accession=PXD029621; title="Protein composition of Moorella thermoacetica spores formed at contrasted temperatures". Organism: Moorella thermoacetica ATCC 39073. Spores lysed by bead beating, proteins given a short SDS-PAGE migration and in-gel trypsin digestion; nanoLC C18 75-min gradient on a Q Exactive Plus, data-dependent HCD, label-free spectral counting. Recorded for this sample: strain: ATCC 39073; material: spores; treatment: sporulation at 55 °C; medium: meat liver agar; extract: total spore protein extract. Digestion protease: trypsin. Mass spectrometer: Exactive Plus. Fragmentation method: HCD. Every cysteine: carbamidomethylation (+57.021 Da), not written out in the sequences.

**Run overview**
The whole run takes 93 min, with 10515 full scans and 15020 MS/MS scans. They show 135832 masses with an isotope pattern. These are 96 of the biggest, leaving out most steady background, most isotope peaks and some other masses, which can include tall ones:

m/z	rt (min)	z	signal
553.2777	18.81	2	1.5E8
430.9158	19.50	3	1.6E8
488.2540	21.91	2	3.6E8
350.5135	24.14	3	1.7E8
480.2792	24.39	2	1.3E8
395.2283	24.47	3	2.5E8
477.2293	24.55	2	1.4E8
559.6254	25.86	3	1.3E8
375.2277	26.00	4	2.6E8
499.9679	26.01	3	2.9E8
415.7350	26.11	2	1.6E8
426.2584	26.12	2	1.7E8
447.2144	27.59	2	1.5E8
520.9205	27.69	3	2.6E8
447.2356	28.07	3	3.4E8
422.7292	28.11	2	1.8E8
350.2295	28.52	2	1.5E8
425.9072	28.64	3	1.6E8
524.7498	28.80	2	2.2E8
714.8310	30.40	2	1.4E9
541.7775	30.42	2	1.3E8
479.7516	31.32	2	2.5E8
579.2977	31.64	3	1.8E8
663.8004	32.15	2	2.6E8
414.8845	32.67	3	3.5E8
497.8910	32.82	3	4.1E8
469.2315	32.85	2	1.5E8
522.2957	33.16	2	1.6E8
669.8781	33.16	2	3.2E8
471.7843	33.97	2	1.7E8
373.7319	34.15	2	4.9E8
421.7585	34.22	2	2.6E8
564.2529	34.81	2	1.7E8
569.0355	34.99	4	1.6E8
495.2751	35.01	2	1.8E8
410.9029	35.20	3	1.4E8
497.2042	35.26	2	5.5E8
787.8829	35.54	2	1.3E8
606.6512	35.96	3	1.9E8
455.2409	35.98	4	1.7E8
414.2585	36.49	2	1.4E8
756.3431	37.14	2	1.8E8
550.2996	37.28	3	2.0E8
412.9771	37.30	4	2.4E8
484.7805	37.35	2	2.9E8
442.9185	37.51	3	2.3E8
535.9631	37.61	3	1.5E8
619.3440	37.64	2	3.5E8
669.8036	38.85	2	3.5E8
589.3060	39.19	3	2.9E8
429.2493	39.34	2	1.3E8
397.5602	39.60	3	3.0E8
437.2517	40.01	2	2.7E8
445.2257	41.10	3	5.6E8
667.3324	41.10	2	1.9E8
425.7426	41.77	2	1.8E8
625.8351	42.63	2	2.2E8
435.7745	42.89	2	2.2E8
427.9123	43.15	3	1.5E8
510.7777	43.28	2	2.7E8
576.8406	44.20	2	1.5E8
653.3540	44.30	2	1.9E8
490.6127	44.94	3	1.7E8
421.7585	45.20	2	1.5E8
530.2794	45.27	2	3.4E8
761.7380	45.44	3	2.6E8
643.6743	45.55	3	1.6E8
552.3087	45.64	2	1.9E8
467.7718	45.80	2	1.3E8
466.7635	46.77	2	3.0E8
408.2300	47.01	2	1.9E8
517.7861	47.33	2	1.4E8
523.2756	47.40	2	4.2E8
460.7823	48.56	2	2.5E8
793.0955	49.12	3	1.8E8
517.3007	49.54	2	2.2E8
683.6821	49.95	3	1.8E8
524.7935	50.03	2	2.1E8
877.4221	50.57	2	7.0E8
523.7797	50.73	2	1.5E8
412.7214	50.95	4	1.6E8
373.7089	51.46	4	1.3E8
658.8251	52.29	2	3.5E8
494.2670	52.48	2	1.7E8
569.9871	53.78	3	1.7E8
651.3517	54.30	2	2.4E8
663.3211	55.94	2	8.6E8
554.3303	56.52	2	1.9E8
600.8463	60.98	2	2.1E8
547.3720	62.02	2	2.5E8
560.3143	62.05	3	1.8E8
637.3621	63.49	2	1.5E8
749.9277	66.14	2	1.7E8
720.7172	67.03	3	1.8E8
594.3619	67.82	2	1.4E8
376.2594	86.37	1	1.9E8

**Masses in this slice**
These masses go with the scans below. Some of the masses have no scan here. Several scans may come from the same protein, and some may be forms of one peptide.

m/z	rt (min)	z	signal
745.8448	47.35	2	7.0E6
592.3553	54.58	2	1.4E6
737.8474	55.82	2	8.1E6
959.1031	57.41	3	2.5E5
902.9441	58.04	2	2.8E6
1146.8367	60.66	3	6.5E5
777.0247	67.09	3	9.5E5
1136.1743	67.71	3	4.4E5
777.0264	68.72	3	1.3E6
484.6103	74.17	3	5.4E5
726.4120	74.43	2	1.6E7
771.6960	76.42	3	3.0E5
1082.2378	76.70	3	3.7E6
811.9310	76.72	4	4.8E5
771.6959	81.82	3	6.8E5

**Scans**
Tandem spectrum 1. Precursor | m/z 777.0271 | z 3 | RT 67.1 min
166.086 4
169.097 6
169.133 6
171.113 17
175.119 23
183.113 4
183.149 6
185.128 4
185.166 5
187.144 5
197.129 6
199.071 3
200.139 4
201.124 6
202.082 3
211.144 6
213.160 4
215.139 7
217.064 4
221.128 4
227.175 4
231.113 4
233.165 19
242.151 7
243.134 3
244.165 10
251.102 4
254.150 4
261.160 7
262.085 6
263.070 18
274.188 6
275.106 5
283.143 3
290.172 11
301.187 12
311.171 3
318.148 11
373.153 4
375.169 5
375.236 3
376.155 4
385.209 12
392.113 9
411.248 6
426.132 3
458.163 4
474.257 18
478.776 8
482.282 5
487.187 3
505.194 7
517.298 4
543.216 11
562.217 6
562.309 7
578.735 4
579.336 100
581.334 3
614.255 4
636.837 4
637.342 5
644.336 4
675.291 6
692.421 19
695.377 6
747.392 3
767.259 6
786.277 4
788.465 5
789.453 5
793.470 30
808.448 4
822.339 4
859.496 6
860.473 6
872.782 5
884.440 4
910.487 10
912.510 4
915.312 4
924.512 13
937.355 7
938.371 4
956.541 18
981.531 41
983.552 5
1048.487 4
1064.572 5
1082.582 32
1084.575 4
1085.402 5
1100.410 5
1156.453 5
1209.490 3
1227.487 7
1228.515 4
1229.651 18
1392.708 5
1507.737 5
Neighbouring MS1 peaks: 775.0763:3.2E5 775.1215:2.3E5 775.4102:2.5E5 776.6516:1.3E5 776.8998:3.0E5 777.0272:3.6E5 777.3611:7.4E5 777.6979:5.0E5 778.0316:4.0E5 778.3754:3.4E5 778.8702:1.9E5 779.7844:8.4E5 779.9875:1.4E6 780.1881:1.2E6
Shortlist: {"AVM[+15.9949]DELM[+15.9949]DYFTGMTLPAHVR": "99%"}
From: Dissimilatory sulfite reductase beta subunit (Moth_1600, Q2RI33)
Assigned peaks: y1+ at 175.119, y2+ at 274.188, y3+ at 411.248, y4+ at 482.282, y5+ at 579.336, y5++ at 290.172, y6+ at 692.421, y7+ at 793.470, y8+ at 924.512, y9+ at 981.531, y10+ at 1082.582, y11+ at 1229.651, y12+ at 1392.708, y13+ at 1507.737, y15++ at 884.440, b2+ at 171.113, b3+ at 318.148, b5+ at 562.217, b7+ at 822.339, y5-NH3+ at 562.309, y10-H2O+ at 1064.572, b3-CH4SO+ at 254.150, internal PA at 169.097, internal LP-CO at 183.149, internal TL-CO at 187.144, internal TL-H2O at 197.129, internal LP at 211.144, internal TL at 215.139, internal EL at 243.134, internal M[+15.9949]D at 263.070, internal LM[+15.9949]D at 376.155, internal M[+15.9949]DE at 392.113, internal M[+15.9949]DY at 426.132, internal M[+15.9949]DEL at 505.194

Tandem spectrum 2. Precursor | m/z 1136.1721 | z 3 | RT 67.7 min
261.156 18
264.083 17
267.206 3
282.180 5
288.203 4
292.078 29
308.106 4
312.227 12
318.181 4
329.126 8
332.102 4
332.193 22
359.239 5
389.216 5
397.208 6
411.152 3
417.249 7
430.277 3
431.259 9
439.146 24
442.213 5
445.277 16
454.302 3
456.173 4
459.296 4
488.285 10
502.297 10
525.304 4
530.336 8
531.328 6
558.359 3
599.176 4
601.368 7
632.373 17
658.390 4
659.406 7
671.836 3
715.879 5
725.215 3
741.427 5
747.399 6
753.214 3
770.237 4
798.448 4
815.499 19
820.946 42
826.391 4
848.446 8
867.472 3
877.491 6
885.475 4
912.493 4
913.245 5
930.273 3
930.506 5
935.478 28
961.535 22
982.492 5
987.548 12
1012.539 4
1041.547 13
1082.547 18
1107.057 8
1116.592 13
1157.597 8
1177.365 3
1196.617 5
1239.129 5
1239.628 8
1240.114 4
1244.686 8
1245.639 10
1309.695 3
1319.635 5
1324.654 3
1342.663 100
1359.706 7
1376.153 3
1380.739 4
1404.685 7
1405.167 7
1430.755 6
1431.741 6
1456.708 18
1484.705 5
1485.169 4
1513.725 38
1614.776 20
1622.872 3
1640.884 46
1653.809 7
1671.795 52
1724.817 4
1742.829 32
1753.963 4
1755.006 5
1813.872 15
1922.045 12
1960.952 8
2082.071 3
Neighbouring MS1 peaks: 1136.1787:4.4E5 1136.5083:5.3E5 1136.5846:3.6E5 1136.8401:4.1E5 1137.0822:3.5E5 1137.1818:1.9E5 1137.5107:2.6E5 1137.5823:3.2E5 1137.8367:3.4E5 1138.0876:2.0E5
Shortlist: {"CMFCGNCYTMCPALPLADKEGDGVTILAGGK": "99%"}
From: Dissimilatory sulfite reductase beta subunit (Moth_1600, Q2RI33)
Assigned peaks: y3+ at 261.156, y4+ at 332.193, y5+ at 445.277, y6+ at 558.359, y7+ at 659.406, y9+ at 815.499, y11+ at 987.548, y12+ at 1116.592, y13+ at 1244.686, y14+ at 1359.706, y15+ at 1430.755, y15++ at 715.879, y17+ at 1640.884, y17++ at 820.946, y18+ at 1753.963, y18++ at 877.491, y20+ at 1922.045, y20++ at 961.535, y21+ at 2082.071, y21++ at 1041.547, y22++ at 1107.057, y23++ at 1157.597, y24++ at 1239.129, y26++ at 1376.153, y27++ at 1404.685, y28++ at 1484.705, b2+ at 292.078, b3+ at 439.146, b4+ at 599.176, b6+ at 770.237, b7+ at 930.273, y14-NH3++ at 671.836, y17-H2O+ at 1622.872, b6-NH3+ at 753.214, b7-NH3+ at 913.245, b9-NH3+ at 1177.365, a2+ at 264.083, a3+ at 411.152, internal PAL at 282.180, internal FC at 308.106, internal CPA at 329.126, internal CGN at 332.102, internal PLAD at 397.208, internal CPAL at 442.213, internal PLADK at 525.304, y24++ iso1 at 1239.628

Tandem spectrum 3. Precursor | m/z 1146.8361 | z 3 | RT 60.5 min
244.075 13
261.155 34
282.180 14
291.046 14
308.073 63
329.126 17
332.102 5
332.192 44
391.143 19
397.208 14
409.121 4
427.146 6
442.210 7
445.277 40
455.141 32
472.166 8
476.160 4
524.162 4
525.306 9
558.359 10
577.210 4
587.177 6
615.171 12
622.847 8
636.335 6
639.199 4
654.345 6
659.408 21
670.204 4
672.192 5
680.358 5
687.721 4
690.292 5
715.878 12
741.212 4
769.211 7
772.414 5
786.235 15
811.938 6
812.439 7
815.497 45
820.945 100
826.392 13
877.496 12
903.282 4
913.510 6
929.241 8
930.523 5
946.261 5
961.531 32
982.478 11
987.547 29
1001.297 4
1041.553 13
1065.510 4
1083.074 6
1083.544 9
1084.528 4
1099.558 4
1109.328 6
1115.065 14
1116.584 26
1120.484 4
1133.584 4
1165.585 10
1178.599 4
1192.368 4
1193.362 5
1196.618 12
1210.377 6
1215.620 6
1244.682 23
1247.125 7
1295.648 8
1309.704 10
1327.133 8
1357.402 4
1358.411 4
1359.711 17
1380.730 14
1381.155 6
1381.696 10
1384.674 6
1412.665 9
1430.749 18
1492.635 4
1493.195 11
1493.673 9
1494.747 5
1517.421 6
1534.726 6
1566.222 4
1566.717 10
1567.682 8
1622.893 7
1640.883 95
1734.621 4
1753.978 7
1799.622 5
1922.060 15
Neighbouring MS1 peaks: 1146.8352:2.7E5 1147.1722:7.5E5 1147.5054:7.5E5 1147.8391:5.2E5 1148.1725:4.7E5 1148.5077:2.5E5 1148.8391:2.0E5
Compared with scan 2, this peptide measures about 31.99 Da heavier. The peaks in common include that scan's y15++, y17+, y17++, y18+, y18++, y20+, y20++ and y21++.
Shortlist: {"CM[+15.9949]FCGNCYTM[+15.9949]CPALPLADKEGDGVTILAGGK": "99%"}
From: Dissimilatory sulfite reductase beta subunit (Moth_1600, Q2RI33)
Assigned peaks: y3+ at 261.155, y4+ at 332.192, y5+ at 445.277, y6+ at 558.359, y7+ at 659.408, y9+ at 815.497, y10+ at 930.523, y11+ at 987.547, y12+ at 1116.584, y13+ at 1244.682, y13++ at 622.847, y14+ at 1359.711, y14++ at 680.358, y15+ at 1430.749, y15++ at 715.878, y16++ at 772.414, y17+ at 1640.883, y17++ at 820.945, y18+ at 1753.978, y18++ at 877.496, y20+ at 1922.060, y20++ at 961.531, y21++ at 1041.553, y22++ at 1115.065, y23++ at 1165.585, y24++ at 1247.125, y25++ at 1327.133, y27++ at 1412.665, y29++ at 1566.222, b2+ at 308.073, b3+ at 455.141, b4+ at 615.171, b5+ at 672.192, b6+ at 786.235, b7+ at 946.261, b8+ at 1109.328, b9+ at 1210.377, b10+ at 1357.402, y12-NH3+ at 1099.558, y17-H2O++ at 811.938, y17-NH3++ at 812.439, y23-CH4SO++ at 1133.584, b2-CH4SO+ at 244.075, b3-CH4SO+ at 391.143, b6-NH3+ at 769.211, b7-NH3+ at 929.241, b9-H2O+ at 1192.368, b9-NH3+ at 1193.362, b14-CH4SO+ at 1734.621, a3+ at 427.146, a4+ at 587.177, internal PAL at 282.180, internal CPA at 329.126, internal CGN at 332.102, internal PLAD at 397.208, internal TM[+15.9949]C at 409.121, internal CPAL at 442.210, internal M[+15.9949]CPA at 476.160, internal PLADK at 525.306, internal PLADKE at 654.345, b10+ iso1 at 1358.411, y29++ iso1 at 1566.717

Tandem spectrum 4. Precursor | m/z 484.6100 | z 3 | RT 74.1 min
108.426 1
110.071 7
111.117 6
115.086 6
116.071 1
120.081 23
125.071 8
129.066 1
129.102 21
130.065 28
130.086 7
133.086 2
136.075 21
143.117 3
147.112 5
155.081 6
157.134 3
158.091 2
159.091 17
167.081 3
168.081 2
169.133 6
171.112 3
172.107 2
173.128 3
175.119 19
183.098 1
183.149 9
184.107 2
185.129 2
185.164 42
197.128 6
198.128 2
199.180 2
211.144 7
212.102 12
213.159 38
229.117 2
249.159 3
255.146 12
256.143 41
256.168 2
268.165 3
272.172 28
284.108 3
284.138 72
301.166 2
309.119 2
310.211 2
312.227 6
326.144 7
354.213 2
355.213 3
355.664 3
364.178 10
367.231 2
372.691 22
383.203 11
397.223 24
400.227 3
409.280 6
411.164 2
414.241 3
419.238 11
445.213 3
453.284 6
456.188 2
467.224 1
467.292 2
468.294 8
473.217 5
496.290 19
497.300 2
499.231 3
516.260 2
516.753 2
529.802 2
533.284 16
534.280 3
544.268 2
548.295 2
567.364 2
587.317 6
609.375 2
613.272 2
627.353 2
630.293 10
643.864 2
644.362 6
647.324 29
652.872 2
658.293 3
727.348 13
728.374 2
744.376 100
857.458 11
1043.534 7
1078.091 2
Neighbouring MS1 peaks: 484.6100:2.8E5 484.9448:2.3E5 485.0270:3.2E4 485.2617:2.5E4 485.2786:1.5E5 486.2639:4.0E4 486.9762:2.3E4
Shortlist: {"VIVPWLPNNFPR": "99%"}
From: Dissimilatory sulfite reductase beta subunit (Moth_1600, Q2RI33)
Assigned peaks: y1+ at 175.119, y2+ at 272.172, y3+ at 419.238, y4+ at 533.284, y5+ at 647.324, y6+ at 744.376, y6++ at 372.691, y7+ at 857.458, y8+ at 1043.534, b2+ at 213.159, b3+ at 312.227, b4+ at 409.280, y1-NH3+ at 158.091, y2-NH3+ at 255.146, y4-NH3+ at 516.260, y5-NH3+ at 630.293, y6-NH3+ at 727.348, y6-NH3++ at 364.178, a2+ at 185.164, internal VP-CO at 169.133, internal LP-CO at 183.149, internal PN-CO at 184.107, internal VP at 197.128, internal LP at 211.144, internal PN at 212.102, internal PW-CO at 256.143, internal PW at 284.138, internal IVP at 310.211, internal PNN at 326.144, internal PWL at 397.223, internal IVPW at 496.290, immonium F at 120.081, immonium W at 159.091

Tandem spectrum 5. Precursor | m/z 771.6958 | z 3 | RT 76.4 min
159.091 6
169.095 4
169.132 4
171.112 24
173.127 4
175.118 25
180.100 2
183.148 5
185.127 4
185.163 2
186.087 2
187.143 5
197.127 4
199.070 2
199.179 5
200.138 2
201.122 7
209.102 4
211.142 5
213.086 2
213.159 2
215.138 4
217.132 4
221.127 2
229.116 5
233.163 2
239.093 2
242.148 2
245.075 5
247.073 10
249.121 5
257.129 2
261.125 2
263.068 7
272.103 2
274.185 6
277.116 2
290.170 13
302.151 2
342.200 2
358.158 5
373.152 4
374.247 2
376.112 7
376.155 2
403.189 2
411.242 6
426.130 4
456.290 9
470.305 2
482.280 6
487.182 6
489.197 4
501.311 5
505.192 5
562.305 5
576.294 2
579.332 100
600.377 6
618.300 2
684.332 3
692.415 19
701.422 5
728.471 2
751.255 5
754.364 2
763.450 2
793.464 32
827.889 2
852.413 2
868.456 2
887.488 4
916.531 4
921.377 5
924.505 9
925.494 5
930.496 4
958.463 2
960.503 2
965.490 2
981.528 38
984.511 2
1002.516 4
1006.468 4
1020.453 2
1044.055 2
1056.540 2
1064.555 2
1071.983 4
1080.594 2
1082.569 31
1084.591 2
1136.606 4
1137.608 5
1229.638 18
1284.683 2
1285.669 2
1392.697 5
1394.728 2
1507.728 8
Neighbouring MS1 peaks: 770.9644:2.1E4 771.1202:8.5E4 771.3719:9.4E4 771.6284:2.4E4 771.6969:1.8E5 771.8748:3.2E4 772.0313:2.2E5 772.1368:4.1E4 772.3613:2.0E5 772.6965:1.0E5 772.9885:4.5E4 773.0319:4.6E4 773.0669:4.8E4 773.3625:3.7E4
Compared with scan 1, this peptide measures about 15.99 Da lighter. The peaks in common include that scan's y6+, y7+, y8+, y9+, y10+, y11+, y12+ and y13+. Moved by the same mass: scan 1's b3+ to 302.151.
Shortlist: {"AVMDELM[+15.9949]DYFTGMTLPAHVR": "99%"}
From: Dissimilatory sulfite reductase beta subunit (Moth_1600, Q2RI33)
Assigned peaks: y1+ at 175.118, y2+ at 274.185, y3+ at 411.242, y4+ at 482.280, y5+ at 579.332, y5++ at 290.170, y6+ at 692.415, y7+ at 793.464, y8+ at 924.505, y9+ at 981.528, y10+ at 1082.569, y11+ at 1229.638, y12+ at 1392.697, y13+ at 1507.728, y13++ at 754.364, y14++ at 827.889, y17++ at 1006.468, y18++ at 1071.983, b2+ at 171.112, b3+ at 302.151, b18++ at 1020.453, y5-NH3+ at 562.305, y10-H2O+ at 1064.555, internal PA at 169.095, internal LP-CO at 183.148, internal TL-CO at 187.143, internal TL-H2O at 197.127, internal AH at 209.102, internal LP at 211.142, internal TL at 215.138, internal FT-CO at 221.127, internal DE at 245.075, internal MD at 247.073, internal FT at 249.121, internal LM[+15.9949] at 261.125, internal M[+15.9949]D at 263.068, internal DEL at 358.158, internal MDE at 376.112, internal M[+15.9949]DY at 426.130, internal MDEL at 489.197, internal DELM[+15.9949] at 505.192

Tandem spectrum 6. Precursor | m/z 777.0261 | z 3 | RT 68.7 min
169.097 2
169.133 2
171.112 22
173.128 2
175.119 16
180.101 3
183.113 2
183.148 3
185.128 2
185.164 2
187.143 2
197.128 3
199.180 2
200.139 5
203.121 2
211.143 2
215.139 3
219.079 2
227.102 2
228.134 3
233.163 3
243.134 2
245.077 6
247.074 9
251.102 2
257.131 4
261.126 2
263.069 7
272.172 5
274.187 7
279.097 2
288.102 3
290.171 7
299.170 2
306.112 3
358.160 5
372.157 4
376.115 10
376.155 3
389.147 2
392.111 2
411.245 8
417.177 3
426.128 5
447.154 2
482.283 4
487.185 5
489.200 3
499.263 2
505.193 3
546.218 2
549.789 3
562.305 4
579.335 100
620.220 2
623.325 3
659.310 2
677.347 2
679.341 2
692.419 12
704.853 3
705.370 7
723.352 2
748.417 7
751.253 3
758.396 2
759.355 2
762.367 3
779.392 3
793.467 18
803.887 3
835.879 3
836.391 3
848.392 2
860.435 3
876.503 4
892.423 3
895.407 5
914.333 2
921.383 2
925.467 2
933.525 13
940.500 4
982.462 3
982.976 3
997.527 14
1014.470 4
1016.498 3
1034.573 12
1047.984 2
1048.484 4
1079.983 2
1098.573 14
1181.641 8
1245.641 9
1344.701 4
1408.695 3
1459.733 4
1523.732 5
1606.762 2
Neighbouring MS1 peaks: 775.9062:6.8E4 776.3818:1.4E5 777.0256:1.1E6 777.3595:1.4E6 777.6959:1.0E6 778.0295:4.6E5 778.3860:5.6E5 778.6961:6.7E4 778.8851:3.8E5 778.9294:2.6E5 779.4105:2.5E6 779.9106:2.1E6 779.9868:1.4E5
Same precursor as scan 1, but 2 min later. A modification may sit on another residue here, which would move the fragments between the two sites. Shared peaks include that scan's y1+, y2+, y3+, y4+, y5+, y5++, y6+ and y7+.
Shortlist: {"AVMDELM[+15.9949]DYFTGM[+15.9949]TLPAHVR": "99%"}
From: Dissimilatory sulfite reductase beta subunit (Moth_1600, Q2RI33)
Assigned peaks: y1+ at 175.119, y2+ at 274.187, y3+ at 411.245, y4+ at 482.283, y5+ at 579.335, y5++ at 290.171, y6+ at 692.419, y7+ at 793.467, y8+ at 940.500, y9+ at 997.527, y9++ at 499.263, y10+ at 1098.573, y10++ at 549.789, y11+ at 1245.641, y11++ at 623.325, y12+ at 1408.695, y12++ at 704.853, y13+ at 1523.732, y13++ at 762.367, y14++ at 835.879, y15++ at 892.423, y17++ at 1014.470, y18++ at 1079.983, b2+ at 171.112, b4+ at 417.177, b5+ at 546.218, b6+ at 659.310, y5-NH3+ at 562.305, y8-CH4SO+ at 876.503, y9-CH4SO+ at 933.525, y10-CH4SO+ at 1034.573, y11-CH4SO+ at 1181.641, y12-CH4SO+ at 1344.701, y13-CH4SO+ at 1459.733, y14-CH4SO+ at 1606.762, y14-CH4SO++ at 803.887, y17-CH4SO++ at 982.462, y18-CH4SO++ at 1047.984, internal PA at 169.097, internal LP-CO at 183.148, internal TL-CO at 187.143, internal TL-H2O at 197.128, internal LP at 211.143, internal TL at 215.139, internal MD-CO at 219.079, internal EL at 243.134, internal DE at 245.077, internal MD at 247.074, internal DY-CO at 251.102, internal LM[+15.9949] at 261.126, internal M[+15.9949]D at 263.069, internal DY at 279.097, internal TGM[+15.9949]-H2O at 288.102, internal TGM[+15.9949] at 306.112, internal DEL at 358.160, internal MDE at 376.115, internal LM[+15.9949]D at 376.155, internal MDEL at 489.200, internal DELM[+15.9949] at 505.193, y18-CH4SO++ iso1 at 1048.484

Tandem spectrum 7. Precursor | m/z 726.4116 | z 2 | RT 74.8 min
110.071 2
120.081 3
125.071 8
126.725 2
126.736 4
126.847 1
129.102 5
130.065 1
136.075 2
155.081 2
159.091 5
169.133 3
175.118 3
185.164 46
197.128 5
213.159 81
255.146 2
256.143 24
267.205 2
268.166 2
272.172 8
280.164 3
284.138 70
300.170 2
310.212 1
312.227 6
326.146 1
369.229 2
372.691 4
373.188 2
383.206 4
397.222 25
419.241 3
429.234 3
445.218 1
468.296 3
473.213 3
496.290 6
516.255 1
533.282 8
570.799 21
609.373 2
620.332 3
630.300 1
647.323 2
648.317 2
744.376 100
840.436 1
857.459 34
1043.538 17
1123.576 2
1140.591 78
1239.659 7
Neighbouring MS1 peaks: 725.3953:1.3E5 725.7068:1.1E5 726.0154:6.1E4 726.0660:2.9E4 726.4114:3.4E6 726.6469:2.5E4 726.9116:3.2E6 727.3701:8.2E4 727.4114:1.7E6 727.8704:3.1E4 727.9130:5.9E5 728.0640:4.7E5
Same neutral mass as scan 4, at another charge. The peaks in common include scan 4's y2+, y3+, y4+, y5+, y6+, y6++, y7+ and y8+.
Shortlist: {"VIVPWLPNNFPR": "99%"}
From: Dissimilatory sulfite reductase beta subunit (Moth_1600, Q2RI33)
Assigned peaks: y1+ at 175.118, y2+ at 272.172, y3+ at 419.241, y4+ at 533.282, y5+ at 647.323, y6+ at 744.376, y6++ at 372.691, y7+ at 857.459, y7++ at 429.234, y8+ at 1043.538, y9+ at 1140.591, y9++ at 570.799, y10+ at 1239.659, y10++ at 620.332, b2+ at 213.159, b3+ at 312.227, y2-NH3+ at 255.146, y4-NH3+ at 516.255, y5-NH3+ at 630.300, y7-NH3+ at 840.436, a2+ at 185.164, internal VP-CO at 169.133, internal VP at 197.128, internal PW-CO at 256.143, internal PW at 284.138, internal WL at 300.170, internal IVP at 310.212, internal PNN at 326.146, internal VPW at 383.206, internal PWL at 397.222, internal PNNF at 473.213, internal IVPW at 496.290, immonium F at 120.081, immonium W at 159.091

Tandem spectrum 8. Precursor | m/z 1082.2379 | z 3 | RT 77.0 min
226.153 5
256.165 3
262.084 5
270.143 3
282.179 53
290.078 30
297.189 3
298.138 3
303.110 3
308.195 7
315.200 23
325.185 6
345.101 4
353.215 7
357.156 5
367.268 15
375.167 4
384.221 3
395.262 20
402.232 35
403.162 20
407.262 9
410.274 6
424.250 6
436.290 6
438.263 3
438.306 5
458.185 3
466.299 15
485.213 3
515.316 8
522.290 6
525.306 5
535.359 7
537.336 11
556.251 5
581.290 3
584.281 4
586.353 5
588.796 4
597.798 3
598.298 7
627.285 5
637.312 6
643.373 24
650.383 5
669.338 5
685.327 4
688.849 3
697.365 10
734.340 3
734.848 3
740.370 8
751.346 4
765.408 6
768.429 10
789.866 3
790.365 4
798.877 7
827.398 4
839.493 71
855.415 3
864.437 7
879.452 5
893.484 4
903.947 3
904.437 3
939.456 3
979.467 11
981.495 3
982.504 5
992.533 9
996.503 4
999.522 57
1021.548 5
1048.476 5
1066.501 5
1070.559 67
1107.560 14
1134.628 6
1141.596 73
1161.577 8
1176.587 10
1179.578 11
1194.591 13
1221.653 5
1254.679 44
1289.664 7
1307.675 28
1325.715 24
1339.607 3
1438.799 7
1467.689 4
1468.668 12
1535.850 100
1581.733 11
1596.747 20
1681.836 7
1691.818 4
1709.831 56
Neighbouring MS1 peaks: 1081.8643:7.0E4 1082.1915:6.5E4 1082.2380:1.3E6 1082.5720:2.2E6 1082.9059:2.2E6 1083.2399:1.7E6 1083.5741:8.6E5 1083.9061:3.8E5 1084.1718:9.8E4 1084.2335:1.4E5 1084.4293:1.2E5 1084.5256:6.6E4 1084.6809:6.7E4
Shortlist: {"KPPIVDDNIDSICEIPLAIAACPVGAISPAK": "99%"}
From: Dissimilatory sulfite reductase beta subunit (Moth_1600, Q2RI33)
Assigned peaks: y3+ at 315.200, y4+ at 402.232, y5+ at 515.316, y6+ at 586.353, y7+ at 643.373, y9+ at 839.493, y10+ at 999.522, y11+ at 1070.559, y12+ at 1141.596, y13+ at 1254.679, y14+ at 1325.715, y15+ at 1438.799, y16+ at 1535.850, y16++ at 768.429, b2+ at 226.153, b4+ at 436.290, b5+ at 535.359, b6+ at 650.383, b7+ at 765.408, b8+ at 879.452, b9+ at 992.533, b10+ at 1107.560, b11+ at 1194.591, b11++ at 597.798, b12+ at 1307.675, b14+ at 1596.747, b14++ at 798.877, b15+ at 1709.831, b15++ at 855.415, b16++ at 903.947, y3-H2O+ at 297.189, y4-H2O+ at 384.221, y10-NH3+ at 982.504, b11-H2O+ at 1176.587, b11-H2O++ at 588.796, b12-H2O+ at 1289.664, b14-H2O++ at 789.866, b14-NH3++ at 790.365, b15-H2O+ at 1691.818, a15+ at 1681.836, internal AIA at 256.165, internal CE-CO at 262.084, internal PLA at 282.179, internal CE at 290.078, internal AAC at 303.110, internal PPI at 308.195, internal PVGA at 325.185, internal DDN at 345.101, internal CPV at 357.156, internal IPLA at 395.262, internal ICE at 403.162, internal PPIV at 407.262, internal DDNI at 458.185, internal PLAIA at 466.299, internal PPIVD at 522.290, internal PLAIAA at 537.336, internal PPIVDD at 637.312

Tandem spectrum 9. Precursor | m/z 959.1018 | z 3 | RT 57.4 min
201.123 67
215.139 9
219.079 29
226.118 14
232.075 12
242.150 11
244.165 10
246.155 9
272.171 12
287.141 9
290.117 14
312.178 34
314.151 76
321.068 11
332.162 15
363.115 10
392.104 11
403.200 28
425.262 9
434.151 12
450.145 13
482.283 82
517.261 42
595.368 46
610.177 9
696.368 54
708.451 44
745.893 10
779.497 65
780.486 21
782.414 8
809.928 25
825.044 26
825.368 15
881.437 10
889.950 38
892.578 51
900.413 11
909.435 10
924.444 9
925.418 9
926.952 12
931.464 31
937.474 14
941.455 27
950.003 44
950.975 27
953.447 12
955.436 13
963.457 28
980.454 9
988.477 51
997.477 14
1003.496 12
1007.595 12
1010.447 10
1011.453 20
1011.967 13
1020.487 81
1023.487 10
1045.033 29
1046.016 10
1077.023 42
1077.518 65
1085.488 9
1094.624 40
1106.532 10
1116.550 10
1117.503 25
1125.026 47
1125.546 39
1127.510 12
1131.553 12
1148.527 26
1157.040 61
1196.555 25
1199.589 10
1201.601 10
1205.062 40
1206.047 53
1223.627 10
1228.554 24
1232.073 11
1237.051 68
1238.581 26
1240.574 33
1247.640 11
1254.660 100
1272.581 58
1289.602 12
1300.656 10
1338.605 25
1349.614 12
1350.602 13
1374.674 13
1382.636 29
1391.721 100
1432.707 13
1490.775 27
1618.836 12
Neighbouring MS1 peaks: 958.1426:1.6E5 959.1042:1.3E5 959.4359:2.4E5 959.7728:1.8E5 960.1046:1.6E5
Shortlist: {"ISMACCLNM[+15.9949]CGAVHCSDIALLGIHR": "99%"}
From: Dissimilatory sulfite reductase beta subunit (Moth_1600, Q2RI33)
Assigned peaks: y2+ at 312.178, y3+ at 425.262, y4+ at 482.283, y5+ at 595.368, y6+ at 708.451, y7+ at 779.497, y8+ at 892.578, y9+ at 1007.595, y10+ at 1094.624, y11+ at 1254.660, y12+ at 1391.721, y12++ at 696.368, y13+ at 1490.775, y13++ at 745.893, y15+ at 1618.836, y15++ at 809.928, y16++ at 889.950, y17++ at 963.457, y18++ at 1020.487, y19++ at 1077.023, y20++ at 1157.040, y21++ at 1237.051, y22++ at 1272.581, b2+ at 201.123, b3+ at 332.162, b4+ at 403.200, y12-NH3+ at 1374.674, y16-NH3++ at 881.437, y17-CH4SO++ at 931.464, y18-CH4SO++ at 988.477, y18-NH3++ at 1011.967, y20-NH3++ at 1148.527, y21-CH4SO++ at 1205.062, y21-NH3++ at 1228.554, y22-CH4SO++ at 1240.574, b3-H2O+ at 314.151, internal SM at 219.079, internal AC at 232.075, internal SMA at 290.117, internal CC at 321.068, internal MAC at 363.115, internal ACC at 392.104, internal CCL at 434.151, internal SMAC at 450.145, y19++ iso1 at 1077.518

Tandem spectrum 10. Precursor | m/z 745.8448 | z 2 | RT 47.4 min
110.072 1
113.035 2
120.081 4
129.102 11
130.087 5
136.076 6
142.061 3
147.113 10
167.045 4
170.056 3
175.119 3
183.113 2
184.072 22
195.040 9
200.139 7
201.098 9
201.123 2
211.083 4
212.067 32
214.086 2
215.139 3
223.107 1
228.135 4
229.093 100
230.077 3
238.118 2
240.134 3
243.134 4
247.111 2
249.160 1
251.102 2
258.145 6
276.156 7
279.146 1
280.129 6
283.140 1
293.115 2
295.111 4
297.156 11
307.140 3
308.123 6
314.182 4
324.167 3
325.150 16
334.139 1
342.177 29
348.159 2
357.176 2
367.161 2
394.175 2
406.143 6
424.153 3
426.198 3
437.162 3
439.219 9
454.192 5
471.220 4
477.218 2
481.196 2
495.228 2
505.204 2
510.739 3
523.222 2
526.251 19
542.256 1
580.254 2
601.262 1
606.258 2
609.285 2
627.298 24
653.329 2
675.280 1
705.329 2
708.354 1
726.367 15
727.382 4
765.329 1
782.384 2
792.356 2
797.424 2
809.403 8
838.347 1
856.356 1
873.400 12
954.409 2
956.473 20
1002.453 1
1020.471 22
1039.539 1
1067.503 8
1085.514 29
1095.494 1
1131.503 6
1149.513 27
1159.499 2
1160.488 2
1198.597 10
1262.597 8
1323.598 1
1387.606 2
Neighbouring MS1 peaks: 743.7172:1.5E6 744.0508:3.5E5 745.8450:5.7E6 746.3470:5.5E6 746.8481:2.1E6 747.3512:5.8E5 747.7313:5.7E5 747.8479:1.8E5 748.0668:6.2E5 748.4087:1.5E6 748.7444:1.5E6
Shortlist: {"NNIEFM[+15.9949]VTSYEK": "99%"}
From: Dissimilatory sulfite reductase beta subunit (Moth_1600, Q2RI33)
Assigned peaks: y1+ at 147.113, y2+ at 276.156, y3+ at 439.219, y4+ at 526.251, y5+ at 627.298, y6+ at 726.367, y7+ at 873.400, y8+ at 1020.471, y8++ at 510.739, y9+ at 1149.513, y10+ at 1262.597, b2+ at 229.093, b3+ at 342.177, b4+ at 471.220, b6+ at 765.329, y1-H2O+ at 129.102, y1-NH3+ at 130.087, y2-H2O+ at 258.145, y5-H2O+ at 609.285, y6-H2O+ at 708.354, y7-CH4SO+ at 809.403, y8-CH4SO+ at 956.473, y8-H2O+ at 1002.453, y9-CH4SO+ at 1085.514, y9-H2O+ at 1131.503, y10-CH4SO+ at 1198.597, b2-H2O+ at 211.083, b2-NH3+ at 212.067, b3-H2O+ at 324.167, b3-NH3+ at 325.150, b4-NH3+ at 454.192, b5-NH3+ at 601.262, a2+ at 201.098, a3+ at 314.182, internal VT-H2O at 183.113, internal NI-CO at 200.139, internal VT at 201.123, internal IE-CO at 215.139, internal SY-CO at 223.107, internal NI at 228.135, internal IE at 243.134, internal M[+15.9949]V at 247.111, internal SY at 251.102, internal YE at 293.115, internal FM[+15.9949] at 295.111, internal M[+15.9949]VT at 348.159, internal NIE at 357.176, internal EFM[+15.9949]-H2O at 406.143, internal EFM[+15.9949] at 424.153, internal TSYE at 481.196, internal FM[+15.9949]VT at 495.228, internal EFM[+15.9949]V at 523.222, immonium F at 120.081, immonium Y at 136.076

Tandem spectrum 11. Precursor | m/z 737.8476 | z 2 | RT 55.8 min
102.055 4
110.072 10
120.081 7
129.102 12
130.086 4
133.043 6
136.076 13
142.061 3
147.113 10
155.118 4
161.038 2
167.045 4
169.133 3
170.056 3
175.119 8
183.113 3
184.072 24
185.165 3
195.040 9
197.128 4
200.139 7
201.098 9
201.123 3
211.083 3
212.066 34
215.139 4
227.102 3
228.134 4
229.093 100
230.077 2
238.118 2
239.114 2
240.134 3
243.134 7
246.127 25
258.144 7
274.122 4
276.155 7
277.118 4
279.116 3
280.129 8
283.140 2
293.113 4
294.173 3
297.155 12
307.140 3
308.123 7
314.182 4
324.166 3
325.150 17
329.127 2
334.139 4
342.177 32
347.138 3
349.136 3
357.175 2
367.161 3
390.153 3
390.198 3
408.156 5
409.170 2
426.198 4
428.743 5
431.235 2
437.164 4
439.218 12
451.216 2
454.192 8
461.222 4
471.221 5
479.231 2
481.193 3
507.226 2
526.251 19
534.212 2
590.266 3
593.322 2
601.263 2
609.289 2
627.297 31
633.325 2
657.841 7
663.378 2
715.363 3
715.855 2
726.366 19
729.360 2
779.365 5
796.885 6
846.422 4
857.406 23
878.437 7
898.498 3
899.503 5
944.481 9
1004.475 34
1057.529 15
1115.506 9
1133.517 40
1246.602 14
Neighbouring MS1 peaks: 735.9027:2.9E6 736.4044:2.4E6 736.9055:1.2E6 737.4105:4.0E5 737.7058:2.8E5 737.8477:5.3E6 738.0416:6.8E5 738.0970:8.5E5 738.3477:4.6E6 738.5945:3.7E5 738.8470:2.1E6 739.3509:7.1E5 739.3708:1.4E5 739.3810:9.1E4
Against scan 10, the neutral mass is about 15.99 Da lighter. Recurring here: that scan's b3+, b4+, y1+, y2+, y3+, y4+, y5+ and y6+. Shifted by that mass: scan 10's y7+ to 857.406, y8+ to 1004.475, y9+ to 1133.517, y10+ to 1246.602.
Shortlist: {"NNIEFMVTSYEK": "99%"}
From: Dissimilatory sulfite reductase beta subunit (Moth_1600, Q2RI33)
Assigned peaks: y1+ at 147.113, y2+ at 276.155, y3+ at 439.218, y4+ at 526.251, y5+ at 627.297, y6+ at 726.366, y7+ at 857.406, y8+ at 1004.475, y9+ at 1133.517, y10+ at 1246.602, b2+ at 229.093, b3+ at 342.177, b4+ at 471.221, y1-H2O+ at 129.102, y1-NH3+ at 130.086, y2-H2O+ at 258.144, y5-H2O+ at 609.289, y9-H2O+ at 1115.506, b2-H2O+ at 211.083, b2-NH3+ at 212.066, b3-H2O+ at 324.166, b3-NH3+ at 325.150, b4-NH3+ at 454.192, b5-NH3+ at 601.263, a2+ at 201.098, a3+ at 314.182, internal VT-H2O at 183.113, internal NI-CO at 200.139, internal VT at 201.123, internal IE-CO at 215.139, internal NI at 228.134, internal IE at 243.134, internal EF at 277.118, internal FM at 279.116, internal YE at 293.113, internal NIE at 357.175, internal EFM at 408.156, internal VTSY at 451.216, internal FMVT at 479.231, internal TSYE at 481.193, internal EFMV at 507.226, immonium E at 102.055, immonium F at 120.081, immonium Y at 136.076

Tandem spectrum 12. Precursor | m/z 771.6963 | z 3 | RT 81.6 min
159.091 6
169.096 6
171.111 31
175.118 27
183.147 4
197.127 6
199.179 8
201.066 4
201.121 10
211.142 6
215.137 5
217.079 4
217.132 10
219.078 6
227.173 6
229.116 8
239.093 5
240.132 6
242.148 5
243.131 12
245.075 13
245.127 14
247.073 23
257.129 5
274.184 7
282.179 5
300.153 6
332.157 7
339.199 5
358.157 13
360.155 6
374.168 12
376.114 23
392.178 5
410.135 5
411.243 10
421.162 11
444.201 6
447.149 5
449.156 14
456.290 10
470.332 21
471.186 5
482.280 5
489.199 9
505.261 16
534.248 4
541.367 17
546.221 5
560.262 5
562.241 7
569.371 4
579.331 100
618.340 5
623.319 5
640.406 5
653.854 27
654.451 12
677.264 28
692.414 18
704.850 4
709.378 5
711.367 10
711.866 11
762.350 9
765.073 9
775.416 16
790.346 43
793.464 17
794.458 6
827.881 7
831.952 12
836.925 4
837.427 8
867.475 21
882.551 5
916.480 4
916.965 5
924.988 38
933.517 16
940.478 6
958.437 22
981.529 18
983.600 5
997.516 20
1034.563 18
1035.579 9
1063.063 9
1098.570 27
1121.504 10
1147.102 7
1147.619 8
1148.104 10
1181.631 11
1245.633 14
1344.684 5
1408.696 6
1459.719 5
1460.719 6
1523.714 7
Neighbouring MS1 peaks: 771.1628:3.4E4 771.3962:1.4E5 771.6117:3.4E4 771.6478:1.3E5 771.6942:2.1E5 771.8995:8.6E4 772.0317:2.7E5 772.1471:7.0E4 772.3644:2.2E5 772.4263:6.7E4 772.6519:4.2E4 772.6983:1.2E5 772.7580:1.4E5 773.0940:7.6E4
Same precursor as scan 5, but 5 min later. A modification may sit on another residue here, which would move the fragments between the two sites. Shared peaks include scan 5's y1+, y2+, y3+, y4+, y5+, y6+, y7+ and y14++.
Shortlist: {"AVMDELMDYFTGM[+15.9949]TLPAHVR": "99%"}
From: Dissimilatory sulfite reductase beta subunit (Moth_1600, Q2RI33)
Assigned peaks: y1+ at 175.118, y2+ at 274.184, y3+ at 411.243, y4+ at 482.280, y5+ at 579.331, y6+ at 692.414, y7+ at 793.464, y9+ at 997.516, y10+ at 1098.570, y11+ at 1245.633, y11++ at 623.319, y12+ at 1408.696, y12++ at 704.850, y13+ at 1523.714, y14++ at 827.881, y19++ at 1121.504, b2+ at 171.111, b5+ at 546.221, b7+ at 790.346, y9-CH4SO+ at 933.517, y10-CH4SO+ at 1034.563, y11-CH4SO+ at 1181.631, y13-CH4SO+ at 1459.719, a7+ at 762.350, internal LPA at 282.179, internal DEL at 358.157, internal LMD at 360.155, internal ELM at 374.168, internal MDE at 376.114, internal MDY at 410.135, internal MDEL at 489.199, y13-CH4SO+ iso1 at 1460.719

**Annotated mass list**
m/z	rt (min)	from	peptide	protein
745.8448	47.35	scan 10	NNIEFM[+15.9949]VTSYEK	Dissimilatory sulfite reductase beta subunit (Q2RI33)
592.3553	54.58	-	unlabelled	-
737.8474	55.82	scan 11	NNIEFMVTSYEK	Dissimilatory sulfite reductase beta subunit (Q2RI33)
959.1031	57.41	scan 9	ISMACCLNM[+15.9949]CGAVHCSDIALLGIHR	Dissimilatory sulfite reductase beta subunit (Q2RI33)
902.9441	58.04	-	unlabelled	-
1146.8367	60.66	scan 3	CM[+15.9949]FCGNCYTM[+15.9949]CPALPLADKEGDGVTILAGGK	Dissimilatory sulfite reductase beta subunit (Q2RI33)
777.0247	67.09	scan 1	AVM[+15.9949]DELM[+15.9949]DYFTGMTLPAHVR	Dissimilatory sulfite reductase beta subunit (Q2RI33)
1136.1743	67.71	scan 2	CMFCGNCYTMCPALPLADKEGDGVTILAGGK	Dissimilatory sulfite reductase beta subunit (Q2RI33)
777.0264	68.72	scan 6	AVMDELM[+15.9949]DYFTGM[+15.9949]TLPAHVR	Dissimilatory sulfite reductase beta subunit (Q2RI33)
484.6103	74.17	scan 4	VIVPWLPNNFPR	Dissimilatory sulfite reductase beta subunit (Q2RI33)
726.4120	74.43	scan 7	VIVPWLPNNFPR	Dissimilatory sulfite reductase beta subunit (Q2RI33)
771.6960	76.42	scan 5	AVMDELM[+15.9949]DYFTGMTLPAHVR	Dissimilatory sulfite reductase beta subunit (Q2RI33)
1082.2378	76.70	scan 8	KPPIVDDNIDSICEIPLAIAACPVGAISPAK	Dissimilatory sulfite reductase beta subunit (Q2RI33)
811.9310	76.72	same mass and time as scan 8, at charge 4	KPPIVDDNIDSICEIPLAIAACPVGAISPAK	Dissimilatory sulfite reductase beta subunit (Q2RI33)
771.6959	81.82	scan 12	AVMDELMDYFTGM[+15.9949]TLPAHVR	Dissimilatory sulfite reductase beta subunit (Q2RI33)

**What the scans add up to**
- Scans 1, 2, 3, 4, 5, 6, 7, 8, 9, 10, 11 and 12: 6 peptides of Dissimilatory sulfite reductase beta subunit (Moth_1600, Q2RI33). These scans cover residues 102-113, 167-242, 257-287 and 300-311 of its 395 residues.